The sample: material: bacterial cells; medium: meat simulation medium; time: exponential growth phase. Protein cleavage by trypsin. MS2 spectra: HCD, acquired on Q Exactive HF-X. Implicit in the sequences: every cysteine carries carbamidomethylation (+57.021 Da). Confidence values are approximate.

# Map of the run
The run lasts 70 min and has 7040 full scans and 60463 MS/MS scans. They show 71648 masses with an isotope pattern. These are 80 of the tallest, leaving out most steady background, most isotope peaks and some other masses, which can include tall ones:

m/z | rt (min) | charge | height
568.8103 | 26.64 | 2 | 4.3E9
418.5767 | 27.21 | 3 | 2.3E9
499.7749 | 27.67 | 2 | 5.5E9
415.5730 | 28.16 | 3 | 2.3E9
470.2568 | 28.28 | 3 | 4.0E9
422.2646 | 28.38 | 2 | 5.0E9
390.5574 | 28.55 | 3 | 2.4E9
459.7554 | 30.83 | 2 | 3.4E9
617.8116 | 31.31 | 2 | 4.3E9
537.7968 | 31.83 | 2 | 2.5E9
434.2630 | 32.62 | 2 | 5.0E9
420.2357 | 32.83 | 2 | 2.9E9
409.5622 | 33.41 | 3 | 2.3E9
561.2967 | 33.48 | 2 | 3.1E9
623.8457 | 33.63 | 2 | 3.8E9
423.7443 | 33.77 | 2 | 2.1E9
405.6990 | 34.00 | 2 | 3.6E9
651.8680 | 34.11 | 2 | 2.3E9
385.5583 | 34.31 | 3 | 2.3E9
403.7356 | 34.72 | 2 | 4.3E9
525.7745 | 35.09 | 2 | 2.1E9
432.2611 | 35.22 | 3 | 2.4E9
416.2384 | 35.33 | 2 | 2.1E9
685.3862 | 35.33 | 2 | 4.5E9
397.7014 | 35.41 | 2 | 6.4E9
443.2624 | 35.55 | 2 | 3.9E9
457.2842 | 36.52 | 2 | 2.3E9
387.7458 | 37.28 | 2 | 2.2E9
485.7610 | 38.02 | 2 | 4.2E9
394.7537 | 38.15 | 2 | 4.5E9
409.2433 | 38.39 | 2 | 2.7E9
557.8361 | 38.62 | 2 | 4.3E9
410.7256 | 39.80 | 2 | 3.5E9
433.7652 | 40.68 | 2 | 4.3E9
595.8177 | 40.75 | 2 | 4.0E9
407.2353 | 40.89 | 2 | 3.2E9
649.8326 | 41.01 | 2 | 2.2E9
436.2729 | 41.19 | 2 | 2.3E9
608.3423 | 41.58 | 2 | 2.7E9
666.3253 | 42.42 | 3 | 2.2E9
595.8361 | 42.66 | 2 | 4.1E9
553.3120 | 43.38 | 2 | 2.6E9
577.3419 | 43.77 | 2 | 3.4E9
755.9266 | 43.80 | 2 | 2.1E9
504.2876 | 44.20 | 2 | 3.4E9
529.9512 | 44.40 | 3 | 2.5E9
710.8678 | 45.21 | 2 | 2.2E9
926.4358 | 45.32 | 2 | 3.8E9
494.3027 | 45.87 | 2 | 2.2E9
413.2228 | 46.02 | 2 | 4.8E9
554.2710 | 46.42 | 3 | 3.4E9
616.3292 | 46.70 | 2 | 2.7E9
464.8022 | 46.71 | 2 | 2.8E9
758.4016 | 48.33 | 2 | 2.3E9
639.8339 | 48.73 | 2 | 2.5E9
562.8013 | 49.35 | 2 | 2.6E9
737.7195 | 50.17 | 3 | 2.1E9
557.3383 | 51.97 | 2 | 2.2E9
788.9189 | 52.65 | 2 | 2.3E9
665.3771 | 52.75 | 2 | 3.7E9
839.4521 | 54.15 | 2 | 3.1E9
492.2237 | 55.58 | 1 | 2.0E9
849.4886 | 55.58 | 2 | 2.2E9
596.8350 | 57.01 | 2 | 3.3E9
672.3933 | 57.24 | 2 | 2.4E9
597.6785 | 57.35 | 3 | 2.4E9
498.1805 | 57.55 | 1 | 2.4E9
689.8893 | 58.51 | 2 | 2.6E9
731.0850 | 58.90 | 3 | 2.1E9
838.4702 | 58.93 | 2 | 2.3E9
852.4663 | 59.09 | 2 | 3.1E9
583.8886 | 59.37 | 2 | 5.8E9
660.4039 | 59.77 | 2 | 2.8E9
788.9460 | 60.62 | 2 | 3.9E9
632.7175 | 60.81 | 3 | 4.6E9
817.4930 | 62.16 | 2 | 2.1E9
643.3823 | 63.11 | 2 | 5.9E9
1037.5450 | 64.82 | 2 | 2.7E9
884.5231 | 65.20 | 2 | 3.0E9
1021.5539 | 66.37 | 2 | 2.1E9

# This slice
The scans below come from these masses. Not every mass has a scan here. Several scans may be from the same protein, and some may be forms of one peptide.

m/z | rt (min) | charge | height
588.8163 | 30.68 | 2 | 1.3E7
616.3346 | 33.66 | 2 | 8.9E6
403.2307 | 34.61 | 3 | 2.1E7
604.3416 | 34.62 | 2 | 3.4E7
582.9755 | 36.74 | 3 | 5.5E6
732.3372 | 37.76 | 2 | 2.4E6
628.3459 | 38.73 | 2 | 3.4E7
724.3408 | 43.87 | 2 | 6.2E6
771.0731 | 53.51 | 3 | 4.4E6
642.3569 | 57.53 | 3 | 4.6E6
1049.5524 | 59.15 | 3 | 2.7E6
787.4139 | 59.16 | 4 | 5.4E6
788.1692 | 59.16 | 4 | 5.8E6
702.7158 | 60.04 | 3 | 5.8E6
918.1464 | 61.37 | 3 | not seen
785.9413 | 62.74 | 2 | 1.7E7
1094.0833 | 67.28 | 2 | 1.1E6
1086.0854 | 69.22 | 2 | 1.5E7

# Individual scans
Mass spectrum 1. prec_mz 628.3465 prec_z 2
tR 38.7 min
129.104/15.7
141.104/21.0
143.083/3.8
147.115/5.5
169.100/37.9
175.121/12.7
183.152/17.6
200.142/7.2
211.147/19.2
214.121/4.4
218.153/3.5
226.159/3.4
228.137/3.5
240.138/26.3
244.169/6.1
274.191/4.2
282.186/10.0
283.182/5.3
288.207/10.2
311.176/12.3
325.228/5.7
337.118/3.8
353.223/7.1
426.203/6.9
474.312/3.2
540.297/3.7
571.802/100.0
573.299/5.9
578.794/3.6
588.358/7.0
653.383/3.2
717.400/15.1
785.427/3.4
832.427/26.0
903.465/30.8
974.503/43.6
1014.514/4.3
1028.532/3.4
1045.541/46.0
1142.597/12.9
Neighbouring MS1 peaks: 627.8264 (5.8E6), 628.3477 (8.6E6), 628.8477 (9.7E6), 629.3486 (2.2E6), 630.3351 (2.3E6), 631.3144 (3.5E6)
Call: IPAAADENSLVR
Confidence: confident
Fragment annotation: 141.104: internal-PA-CO, 143.083: internal-AA, 169.100: internal-PA, 175.121: y(1), 183.152: a(2), 211.147: b(2), 214.121: internal-AAA, 240.138: internal-PAA, 274.191: y(2), 282.186: b(3), 311.176: internal-PAAA, 325.228: a(4), 353.223: b(4), 426.203: internal-PAAAD, 474.312: y(4), 571.802: y(11)^2+, 588.358: y(5), 717.400: y(6), 832.427: y(7), 903.465: y(8), 974.503: y(9), 1045.541: y(10), 1142.597: y(11)

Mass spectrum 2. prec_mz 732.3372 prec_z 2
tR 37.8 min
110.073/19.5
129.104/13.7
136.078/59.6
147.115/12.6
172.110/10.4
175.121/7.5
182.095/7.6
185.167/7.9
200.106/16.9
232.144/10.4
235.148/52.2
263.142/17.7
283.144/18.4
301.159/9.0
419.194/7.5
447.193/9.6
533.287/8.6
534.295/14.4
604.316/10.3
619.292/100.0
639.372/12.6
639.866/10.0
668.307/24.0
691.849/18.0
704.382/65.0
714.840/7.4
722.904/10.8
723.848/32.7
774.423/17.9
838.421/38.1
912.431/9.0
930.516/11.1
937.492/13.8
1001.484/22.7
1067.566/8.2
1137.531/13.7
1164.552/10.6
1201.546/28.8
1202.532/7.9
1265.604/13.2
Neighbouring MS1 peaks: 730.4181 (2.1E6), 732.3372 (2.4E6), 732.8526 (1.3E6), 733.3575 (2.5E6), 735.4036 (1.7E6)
Call: YVSSDGTEM[Oxidation]FVGR
Confidence: probable
Fragment annotation: 136.078: imm Y, 175.121: y(1), 232.144: y(2), 235.148: a(2), 263.142: b(2), 419.194: b(4)-H2O, 912.431: y(8)

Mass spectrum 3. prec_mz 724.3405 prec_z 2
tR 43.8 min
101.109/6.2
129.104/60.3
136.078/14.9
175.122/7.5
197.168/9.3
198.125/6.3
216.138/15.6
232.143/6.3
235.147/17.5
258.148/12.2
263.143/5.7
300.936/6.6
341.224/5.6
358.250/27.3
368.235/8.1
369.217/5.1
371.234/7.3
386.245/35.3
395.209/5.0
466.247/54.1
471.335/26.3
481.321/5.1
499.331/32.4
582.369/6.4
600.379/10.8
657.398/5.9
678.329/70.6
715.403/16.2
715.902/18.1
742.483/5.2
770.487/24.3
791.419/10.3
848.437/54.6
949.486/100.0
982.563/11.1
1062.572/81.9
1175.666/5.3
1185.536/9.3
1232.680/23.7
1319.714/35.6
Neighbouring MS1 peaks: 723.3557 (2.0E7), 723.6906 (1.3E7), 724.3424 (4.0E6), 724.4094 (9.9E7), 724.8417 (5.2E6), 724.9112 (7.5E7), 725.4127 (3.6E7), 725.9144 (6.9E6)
Relative to scan 2, the neutral mass is about 15.99 Da lighter. The peaks in common include that scan's b(2), y(1) and y(2).
Call: YVSSDGTEMFVGR
Confidence: probable
Fragment annotation: 136.078: imm Y, 175.122: y(1), 232.143: y(2), 235.147: a(2), 263.143: b(2), 1185.536: y(11)

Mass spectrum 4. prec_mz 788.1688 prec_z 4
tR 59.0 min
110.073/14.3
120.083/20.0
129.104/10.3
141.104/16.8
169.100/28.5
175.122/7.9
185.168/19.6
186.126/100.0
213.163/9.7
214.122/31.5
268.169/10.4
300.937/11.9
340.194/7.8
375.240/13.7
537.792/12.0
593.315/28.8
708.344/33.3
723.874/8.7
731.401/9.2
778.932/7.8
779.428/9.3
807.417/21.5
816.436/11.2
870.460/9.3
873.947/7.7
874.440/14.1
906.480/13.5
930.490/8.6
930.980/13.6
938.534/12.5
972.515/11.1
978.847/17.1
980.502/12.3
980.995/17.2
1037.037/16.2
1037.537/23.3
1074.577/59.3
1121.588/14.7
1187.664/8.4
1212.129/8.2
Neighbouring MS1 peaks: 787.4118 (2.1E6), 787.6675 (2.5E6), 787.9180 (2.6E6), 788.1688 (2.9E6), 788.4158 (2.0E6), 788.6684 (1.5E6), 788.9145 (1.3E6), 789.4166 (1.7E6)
Call: NVTTTTHTSFLGAGVYTHAIPAVVDSMISR isolated at M+3
Confidence: probable
Fragment annotation: 110.073: imm H, 120.083: imm F, 141.104: internal-PA-CO, 169.100: internal-PA, 175.122: y(1), 186.126: a(2), 214.122: b(2), 268.169: internal-PAV, 375.240: y(3), 537.792: y(10)^2+, 593.315: y(5), 708.344: y(6), 807.417: y(7), 906.480: y(8), 972.515: y(19)^2+, 980.502: b(19)^2+, 1037.037: b(20)^2+, 1037.537: b(20)^2+ 13C, 1074.577: y(10), 1187.664: y(11)

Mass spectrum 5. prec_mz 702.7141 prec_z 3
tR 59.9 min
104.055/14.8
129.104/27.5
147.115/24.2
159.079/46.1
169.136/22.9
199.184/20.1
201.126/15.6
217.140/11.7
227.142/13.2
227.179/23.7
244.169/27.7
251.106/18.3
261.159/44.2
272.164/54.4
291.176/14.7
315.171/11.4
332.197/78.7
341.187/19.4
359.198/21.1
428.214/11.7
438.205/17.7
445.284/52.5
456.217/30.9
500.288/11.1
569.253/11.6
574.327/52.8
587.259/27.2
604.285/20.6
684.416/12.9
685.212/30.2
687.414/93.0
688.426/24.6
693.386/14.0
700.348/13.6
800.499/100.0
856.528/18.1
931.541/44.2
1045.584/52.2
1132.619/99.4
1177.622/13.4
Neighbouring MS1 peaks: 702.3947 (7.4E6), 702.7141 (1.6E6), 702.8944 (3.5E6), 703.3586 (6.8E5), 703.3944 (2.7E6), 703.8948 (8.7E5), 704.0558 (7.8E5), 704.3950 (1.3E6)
Call: no confident match

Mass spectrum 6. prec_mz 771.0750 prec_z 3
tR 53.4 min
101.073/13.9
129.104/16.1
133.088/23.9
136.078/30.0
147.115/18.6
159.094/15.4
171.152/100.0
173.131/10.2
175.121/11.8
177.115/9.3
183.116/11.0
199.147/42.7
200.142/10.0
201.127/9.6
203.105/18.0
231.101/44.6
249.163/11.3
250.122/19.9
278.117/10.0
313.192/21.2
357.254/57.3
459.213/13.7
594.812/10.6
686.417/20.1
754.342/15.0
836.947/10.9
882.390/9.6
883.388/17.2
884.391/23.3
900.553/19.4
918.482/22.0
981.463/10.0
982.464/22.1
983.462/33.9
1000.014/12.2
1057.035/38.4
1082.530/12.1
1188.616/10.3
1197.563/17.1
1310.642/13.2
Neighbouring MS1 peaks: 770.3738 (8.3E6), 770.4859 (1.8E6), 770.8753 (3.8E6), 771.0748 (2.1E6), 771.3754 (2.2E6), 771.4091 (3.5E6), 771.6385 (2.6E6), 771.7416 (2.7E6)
Call: VVNYYDDEGKEVTITLDPLK
Confidence: probable
Fragment annotation: 129.104: y(1)-H2O, 136.078: imm Y, 147.115: y(1), 171.152: a(2), 173.131: internal-VT-CO, 183.116: internal-VT-H2O, 199.147: b(2), 201.127: internal-VT, 250.122: internal-NY-CO, 278.117: internal-NY, 313.192: b(3), 357.254: y(3), 686.417: y(6), 836.947: y(15)^2+, 900.553: y(8), 918.482: y(16)^2+, 1000.014: y(17)^2+, 1057.035: y(18)^2+

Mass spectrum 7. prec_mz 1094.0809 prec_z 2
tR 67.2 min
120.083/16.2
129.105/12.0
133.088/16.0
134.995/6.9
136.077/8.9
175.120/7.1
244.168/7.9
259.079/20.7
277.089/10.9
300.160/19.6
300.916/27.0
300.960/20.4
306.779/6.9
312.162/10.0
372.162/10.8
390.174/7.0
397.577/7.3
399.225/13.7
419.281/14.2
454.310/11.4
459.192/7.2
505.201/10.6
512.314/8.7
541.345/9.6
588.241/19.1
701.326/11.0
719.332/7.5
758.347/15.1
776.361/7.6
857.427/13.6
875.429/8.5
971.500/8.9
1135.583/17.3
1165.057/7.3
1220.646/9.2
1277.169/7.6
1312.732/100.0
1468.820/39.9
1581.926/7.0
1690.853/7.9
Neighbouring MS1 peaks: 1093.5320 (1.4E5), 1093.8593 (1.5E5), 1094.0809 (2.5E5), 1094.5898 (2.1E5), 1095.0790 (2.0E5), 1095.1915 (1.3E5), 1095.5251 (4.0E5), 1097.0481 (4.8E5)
Call: EM[Oxidation]LDTIGVPDVEALFSPIPK
Confidence: probable
Fragment annotation: 120.083: imm F, 129.105: y(1)-H2O, 244.168: y(2), 259.079: b(2)-H2O, 277.089: b(2), 300.160: internal-VEA, 312.162: internal-VPD, 372.162: b(3)-H2O, 390.174: b(3), 454.310: y(4), 505.201: b(4), 541.345: y(5), 588.241: b(5)-H2O, 701.326: b(6)-H2O, 719.332: b(6), 758.347: b(7)-H2O, 776.361: b(7), 857.427: b(8)-H2O, 875.429: b(8), 1312.732: y(12), 1468.820: y(14), 1581.926: y(15)

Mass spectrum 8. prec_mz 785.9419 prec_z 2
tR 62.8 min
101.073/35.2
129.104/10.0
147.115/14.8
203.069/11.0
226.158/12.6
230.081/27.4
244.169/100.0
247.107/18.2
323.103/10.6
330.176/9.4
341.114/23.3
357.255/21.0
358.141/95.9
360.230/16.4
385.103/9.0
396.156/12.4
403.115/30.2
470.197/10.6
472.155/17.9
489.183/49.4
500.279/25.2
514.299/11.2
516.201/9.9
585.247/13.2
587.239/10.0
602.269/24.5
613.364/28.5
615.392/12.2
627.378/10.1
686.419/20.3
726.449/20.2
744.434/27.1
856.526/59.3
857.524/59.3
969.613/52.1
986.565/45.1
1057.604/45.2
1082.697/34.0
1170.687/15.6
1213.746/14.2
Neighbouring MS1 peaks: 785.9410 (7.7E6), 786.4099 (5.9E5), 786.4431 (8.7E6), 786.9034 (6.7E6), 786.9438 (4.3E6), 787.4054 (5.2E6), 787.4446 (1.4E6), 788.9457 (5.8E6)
Call: DNQMLIAVTEVIPK
Confidence: confident
Fragment annotation: 101.073: imm Q, 129.104: y(1)-H2O, 147.115: y(1), 226.158: y(2)-H2O, 230.081: b(2), 244.169: y(2), 341.114: b(3)-NH3, 357.255: y(3), 358.141: b(3), 472.155: b(4)-NH3, 489.183: b(4), 585.247: b(5)-NH3, 602.269: b(5), 686.419: y(6), 856.526: y(8), 969.613: y(9), 1082.697: y(10), 1213.746: y(11)
Probably mixed in: DGNDLAEIEAAIAAAK, 2+, precursor 786.41. Ions: 360.230: y(4), 615.392: y(7), 744.434: y(8), 857.524: y(9), 986.565: y(10), 1057.604: y(11), 1170.687: y(12)

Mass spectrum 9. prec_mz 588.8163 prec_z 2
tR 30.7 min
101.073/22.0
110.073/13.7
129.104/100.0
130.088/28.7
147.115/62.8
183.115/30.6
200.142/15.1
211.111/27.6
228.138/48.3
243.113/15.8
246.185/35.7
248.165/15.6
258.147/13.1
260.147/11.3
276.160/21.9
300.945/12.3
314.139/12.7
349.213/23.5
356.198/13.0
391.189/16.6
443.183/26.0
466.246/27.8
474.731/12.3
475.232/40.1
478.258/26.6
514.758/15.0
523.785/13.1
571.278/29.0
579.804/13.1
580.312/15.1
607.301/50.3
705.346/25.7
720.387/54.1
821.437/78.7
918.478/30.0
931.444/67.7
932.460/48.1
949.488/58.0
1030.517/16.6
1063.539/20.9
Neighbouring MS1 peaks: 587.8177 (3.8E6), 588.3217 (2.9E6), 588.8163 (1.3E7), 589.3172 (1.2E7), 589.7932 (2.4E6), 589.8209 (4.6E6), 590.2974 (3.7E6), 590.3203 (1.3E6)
Call: LNQTLEETTK
Confidence: confident
Fragment annotation: 101.073: imm Q, 129.104: y(1)-H2O, 130.088: y(1)-NH3, 147.115: y(1), 200.142: a(2), 211.111: b(2)-NH3, 228.138: b(2), 243.113: internal-NQ, 248.165: y(2), 349.213: y(3), 356.198: b(3), 466.246: y(8)-H2O^2+, 478.258: y(4), 607.301: y(5), 720.387: y(6), 821.437: y(7), 949.488: y(8), 1030.517: b(9), 1063.539: y(9)

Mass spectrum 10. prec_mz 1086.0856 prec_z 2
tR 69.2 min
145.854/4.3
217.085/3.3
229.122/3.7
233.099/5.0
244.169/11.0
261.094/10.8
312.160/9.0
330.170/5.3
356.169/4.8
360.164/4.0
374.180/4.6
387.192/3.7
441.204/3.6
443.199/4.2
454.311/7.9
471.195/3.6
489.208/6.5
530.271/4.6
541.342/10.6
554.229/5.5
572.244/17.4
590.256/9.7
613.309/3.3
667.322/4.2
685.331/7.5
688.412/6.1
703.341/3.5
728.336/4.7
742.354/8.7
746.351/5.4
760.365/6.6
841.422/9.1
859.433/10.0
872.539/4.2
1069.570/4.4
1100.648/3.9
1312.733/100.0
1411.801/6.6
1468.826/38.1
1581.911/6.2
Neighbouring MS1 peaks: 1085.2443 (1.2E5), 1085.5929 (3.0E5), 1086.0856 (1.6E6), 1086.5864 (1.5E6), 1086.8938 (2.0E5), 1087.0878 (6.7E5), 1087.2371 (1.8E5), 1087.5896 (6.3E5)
Relative to scan 7, the neutral mass is about 15.99 Da lighter. Shared peaks include scan 7's y(2), y(4), y(5), y(12), y(14) and y(15). Moved by the same mass: scan 7's b(2) to 261.094, b(3) to 374.180, b(4) to 489.208, b(6) to 703.341, b(7) to 760.365.
Call: EMLDTIGVPDVEALFSPIPK
Confidence: confident
Fragment annotation: 217.085: internal-DT, 229.122: internal-LD, 233.099: a(2), 244.169: y(2), 261.094: b(2), 312.160: internal-VPD, 330.170: internal-LDT, 356.169: b(3)-H2O, 360.164: internal-MLD, 374.180: b(3), 387.192: internal-DTIG, 441.204: internal-PDVE, 454.311: y(4), 471.195: b(4)-H2O, 489.208: b(4), 541.342: y(5), 572.244: b(5)-H2O, 590.256: b(5), 685.331: b(6)-H2O, 688.412: y(6), 703.341: b(6), 742.354: b(7)-H2O, 760.365: b(7), 841.422: b(8)-H2O, 859.433: b(8), 872.539: y(8), 1100.648: y(10), 1312.733: y(12), 1411.801: y(13), 1468.826: y(14), 1581.911: y(15)

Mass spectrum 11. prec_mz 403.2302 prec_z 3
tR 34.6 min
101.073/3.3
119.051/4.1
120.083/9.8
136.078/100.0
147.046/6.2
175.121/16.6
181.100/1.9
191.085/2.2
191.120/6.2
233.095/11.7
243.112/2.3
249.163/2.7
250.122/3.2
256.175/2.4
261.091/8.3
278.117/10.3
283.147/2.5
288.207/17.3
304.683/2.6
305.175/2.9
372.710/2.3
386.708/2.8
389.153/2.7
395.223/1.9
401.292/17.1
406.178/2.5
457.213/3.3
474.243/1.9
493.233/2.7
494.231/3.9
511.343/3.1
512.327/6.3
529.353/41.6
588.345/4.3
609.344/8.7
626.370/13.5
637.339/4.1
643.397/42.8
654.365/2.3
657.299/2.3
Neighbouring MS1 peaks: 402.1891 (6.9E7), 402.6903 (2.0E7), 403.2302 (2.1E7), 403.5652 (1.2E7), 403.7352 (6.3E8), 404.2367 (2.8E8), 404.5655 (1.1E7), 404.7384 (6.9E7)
Call: YLPLTETDKK
Confidence: unlikely
Fragment annotation: 136.078: imm Y, 249.163: a(2), 588.345: b(5)

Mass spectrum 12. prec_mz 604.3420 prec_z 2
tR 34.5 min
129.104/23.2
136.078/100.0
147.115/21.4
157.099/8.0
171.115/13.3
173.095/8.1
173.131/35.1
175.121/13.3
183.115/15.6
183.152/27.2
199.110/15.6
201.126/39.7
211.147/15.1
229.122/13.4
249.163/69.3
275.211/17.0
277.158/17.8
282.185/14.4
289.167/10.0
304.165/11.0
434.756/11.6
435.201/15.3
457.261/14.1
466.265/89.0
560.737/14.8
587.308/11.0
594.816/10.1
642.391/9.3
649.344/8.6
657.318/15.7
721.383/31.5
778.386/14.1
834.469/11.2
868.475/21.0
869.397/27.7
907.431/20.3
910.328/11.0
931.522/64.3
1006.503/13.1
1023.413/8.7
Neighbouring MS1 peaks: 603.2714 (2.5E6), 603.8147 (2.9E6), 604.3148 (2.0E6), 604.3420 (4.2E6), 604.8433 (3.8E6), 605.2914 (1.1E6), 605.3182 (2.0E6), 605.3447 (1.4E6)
Call: YLPLTETDKK
Confidence: confident
Fragment annotation: 129.104: y(1)-H2O, 136.078: imm Y, 147.115: y(1), 183.152: internal-LP-CO, 211.147: internal-LP, 249.163: a(2), 275.211: y(2), 277.158: b(2), 457.261: y(8)-H2O^2+, 466.265: y(8)^2+, 657.318: internal-PLTETD, 721.383: y(6), 834.469: y(7), 931.522: y(8)
Probably mixed in: VTVEEVNAAM[Oxidation]K, 2+, precursor 603.81. Ions: 201.126: b(2), 649.344: y(6), 778.386: y(7), 907.431: y(8), 1006.503: y(9)

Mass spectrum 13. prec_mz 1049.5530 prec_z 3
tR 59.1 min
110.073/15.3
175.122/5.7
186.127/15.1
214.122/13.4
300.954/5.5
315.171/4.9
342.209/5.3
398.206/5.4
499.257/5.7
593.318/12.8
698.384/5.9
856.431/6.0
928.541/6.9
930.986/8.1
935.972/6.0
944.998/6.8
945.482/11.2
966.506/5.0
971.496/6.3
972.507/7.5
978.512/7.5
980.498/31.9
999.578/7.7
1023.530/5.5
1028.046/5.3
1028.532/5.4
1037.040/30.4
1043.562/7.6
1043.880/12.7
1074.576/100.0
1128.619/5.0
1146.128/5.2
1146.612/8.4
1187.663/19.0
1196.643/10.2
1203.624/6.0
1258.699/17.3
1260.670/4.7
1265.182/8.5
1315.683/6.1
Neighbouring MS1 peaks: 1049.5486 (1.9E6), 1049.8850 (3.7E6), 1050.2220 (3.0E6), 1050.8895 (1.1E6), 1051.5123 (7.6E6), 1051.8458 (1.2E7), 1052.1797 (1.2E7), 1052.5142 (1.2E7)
Call: NVTTTTHTSFLGAGVYTHAIPAVVDSMISR
Confidence: probable
Fragment annotation: 110.073: imm H, 175.122: y(1), 186.127: a(2), 214.122: b(2), 315.171: b(3), 398.206: b(4)-H2O, 499.257: b(5)-H2O, 593.318: y(5), 698.384: y(13)^2+, 856.431: b(8), 935.972: b(18)-H2O^2+, 971.496: b(19)-H2O^2+, 978.512: y(28)^3+, 980.498: b(19)^2+, 1028.046: b(20)-H2O^2+, 1028.532: b(20)-NH3^2+, 1037.040: b(20)^2+, 1043.880: prec-NH3^3+, 1074.576: y(10), 1187.663: y(11), 1196.643: y(23)^2+, 1203.624: b(11), 1258.699: y(12), 1265.182: y(24)^2+, 1315.683: y(25)^2+

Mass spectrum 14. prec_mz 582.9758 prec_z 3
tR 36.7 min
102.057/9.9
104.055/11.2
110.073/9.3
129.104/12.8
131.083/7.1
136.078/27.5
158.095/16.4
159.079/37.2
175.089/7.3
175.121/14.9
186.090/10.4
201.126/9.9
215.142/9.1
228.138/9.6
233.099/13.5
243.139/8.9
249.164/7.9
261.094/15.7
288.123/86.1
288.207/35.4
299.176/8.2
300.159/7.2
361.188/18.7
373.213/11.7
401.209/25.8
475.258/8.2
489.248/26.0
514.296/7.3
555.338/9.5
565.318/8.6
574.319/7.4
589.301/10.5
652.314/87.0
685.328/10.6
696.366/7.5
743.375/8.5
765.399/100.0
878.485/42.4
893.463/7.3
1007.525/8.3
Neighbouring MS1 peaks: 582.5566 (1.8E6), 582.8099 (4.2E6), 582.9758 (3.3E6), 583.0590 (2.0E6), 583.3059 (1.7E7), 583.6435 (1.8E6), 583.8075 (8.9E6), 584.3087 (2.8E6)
Call: LNQTLEETTKADDIR
Confidence: probable
Fragment annotation: 102.057: imm E, 158.095: y(1)-NH3, 175.121: y(1), 228.138: b(2), 288.207: y(2), 401.209: y(7)-NH3^2+, 589.301: y(5), 696.366: y(12)^2+
Probably mixed in: TGEILYQGER, 2+, precursor 583.30. Ions: 159.079: b(2), 288.123: b(3), 361.188: y(3), 489.248: y(4), 514.296: b(5), 652.314: y(5), 765.399: y(6), 878.485: y(7), 1007.525: y(8)

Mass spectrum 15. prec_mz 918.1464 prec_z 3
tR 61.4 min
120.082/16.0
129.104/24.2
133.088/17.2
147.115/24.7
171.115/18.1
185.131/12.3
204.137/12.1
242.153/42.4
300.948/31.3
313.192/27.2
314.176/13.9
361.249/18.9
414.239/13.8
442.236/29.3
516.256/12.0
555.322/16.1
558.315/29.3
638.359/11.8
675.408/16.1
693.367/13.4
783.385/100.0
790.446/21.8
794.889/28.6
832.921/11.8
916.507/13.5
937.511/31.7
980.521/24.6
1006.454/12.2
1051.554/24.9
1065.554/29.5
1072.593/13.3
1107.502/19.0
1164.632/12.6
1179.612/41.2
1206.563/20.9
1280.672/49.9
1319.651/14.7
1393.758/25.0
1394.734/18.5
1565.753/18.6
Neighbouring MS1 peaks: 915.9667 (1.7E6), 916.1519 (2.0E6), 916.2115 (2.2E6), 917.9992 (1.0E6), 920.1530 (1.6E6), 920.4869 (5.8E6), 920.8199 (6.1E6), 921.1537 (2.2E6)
Call: DKATSNICSNQALNALASSIAM[Oxidation]ASLGK
Confidence: possible
Fragment annotation: 129.104: y(1)-H2O, 147.115: y(1), 204.137: y(2), 693.367: y(7), 794.889: b(15)^2+, 980.521: y(10), 1051.554: y(11), 1164.632: y(12)
Probably mixed in: GALAELTNQFDSNLTIK, 2+, precursor 918.00. Ions: 242.153: b(3), 313.192: b(4), 361.249: y(3), 442.236: b(5), 555.322: b(6), 675.408: y(6), 937.511: y(8), 1179.612: y(10)

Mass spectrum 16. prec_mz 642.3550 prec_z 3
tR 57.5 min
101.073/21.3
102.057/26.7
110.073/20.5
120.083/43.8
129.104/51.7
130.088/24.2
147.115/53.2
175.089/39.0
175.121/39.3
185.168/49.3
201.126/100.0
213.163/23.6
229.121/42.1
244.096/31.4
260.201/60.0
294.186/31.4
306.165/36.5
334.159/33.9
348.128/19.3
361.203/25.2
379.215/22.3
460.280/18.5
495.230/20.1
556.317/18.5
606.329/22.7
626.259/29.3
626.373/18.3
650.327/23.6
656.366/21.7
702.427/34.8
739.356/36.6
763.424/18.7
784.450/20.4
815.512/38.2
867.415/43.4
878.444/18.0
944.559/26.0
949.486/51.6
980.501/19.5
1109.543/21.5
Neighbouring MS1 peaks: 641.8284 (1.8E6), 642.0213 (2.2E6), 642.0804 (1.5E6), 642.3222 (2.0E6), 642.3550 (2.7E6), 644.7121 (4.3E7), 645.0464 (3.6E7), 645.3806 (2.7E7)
Call: DIEHMLQLEINKAELK isolated at M+1
Confidence: confident
Fragment annotation: 101.073: imm Q, 102.057: imm E, 110.073: imm H, 129.104: y(1)-H2O, 130.088: y(1)-NH3, 147.115: y(1), 201.126: a(2), 229.121: b(2), 260.201: y(2), 460.280: y(4), 495.230: b(4), 702.427: y(6), 739.356: b(6), 815.512: y(7), 867.415: b(7), 944.559: y(8), 980.501: b(8), 1109.543: b(9)

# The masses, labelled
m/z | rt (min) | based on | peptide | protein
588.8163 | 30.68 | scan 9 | LNQTLEETTK | fbnA
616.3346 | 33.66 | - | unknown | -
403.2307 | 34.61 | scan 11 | YLPLTETDKK (only a guess) | gcvPA, if the peptide is right
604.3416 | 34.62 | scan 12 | YLPLTETDKK | gcvPA
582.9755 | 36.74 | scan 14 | LNQTLEETTKADDIR | fbnA
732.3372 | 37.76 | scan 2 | YVSSDGTEM[Oxidation]FVGR | fbnA
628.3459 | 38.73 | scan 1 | IPAAADENSLVR | gcvPA
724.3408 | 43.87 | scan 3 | YVSSDGTEMFVGR | fbnA
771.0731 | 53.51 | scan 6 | VVNYYDDEGKEVTITLDPLK | fbnA
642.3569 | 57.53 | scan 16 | DIEHMLQLEINKAELK isolated at M+1 | fbnA
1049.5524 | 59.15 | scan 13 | NVTTTTHTSFLGAGVYTHAIPAVVDSMISR | gcvPA
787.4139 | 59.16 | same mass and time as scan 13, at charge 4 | NVTTTTHTSFLGAGVYTHAIPAVVDSMISR | gcvPA
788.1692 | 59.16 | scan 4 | NVTTTTHTSFLGAGVYTHAIPAVVDSMISR isolated at M+3 | gcvPA
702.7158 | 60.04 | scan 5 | unknown | -
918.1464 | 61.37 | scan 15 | DKATSNICSNQALNALASSIAM[Oxidation]ASLGK (uncertain) | gcvPA, if the peptide is right
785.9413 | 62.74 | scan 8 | DNQMLIAVTEVIPK | gcvPA
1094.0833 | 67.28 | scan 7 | EM[Oxidation]LDTIGVPDVEALFSPIPK | gcvPA
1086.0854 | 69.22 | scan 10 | EMLDTIGVPDVEALFSPIPK | gcvPA

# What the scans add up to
- Scans 1, 4, 7, 8, 10, 12 and 13: 5 peptides of Probable glycine dehydrogenase (decarboxylating) subunit 1 (gcvPA, A0A1D2LBI4). These scans cover residues 6-35, 45-56, 65-94 and 421-434 of its 448 residues. Scans 11 and 15 may belong here too.
- Scans 2, 3, 6, 9, 14 and 16: 5 peptides of Rqc2 homolog RqcH (fbnA, A0A1D2KVW8). These scans cover residues 290-305, 309-323, 345-364 and 450-462 of its 567 residues.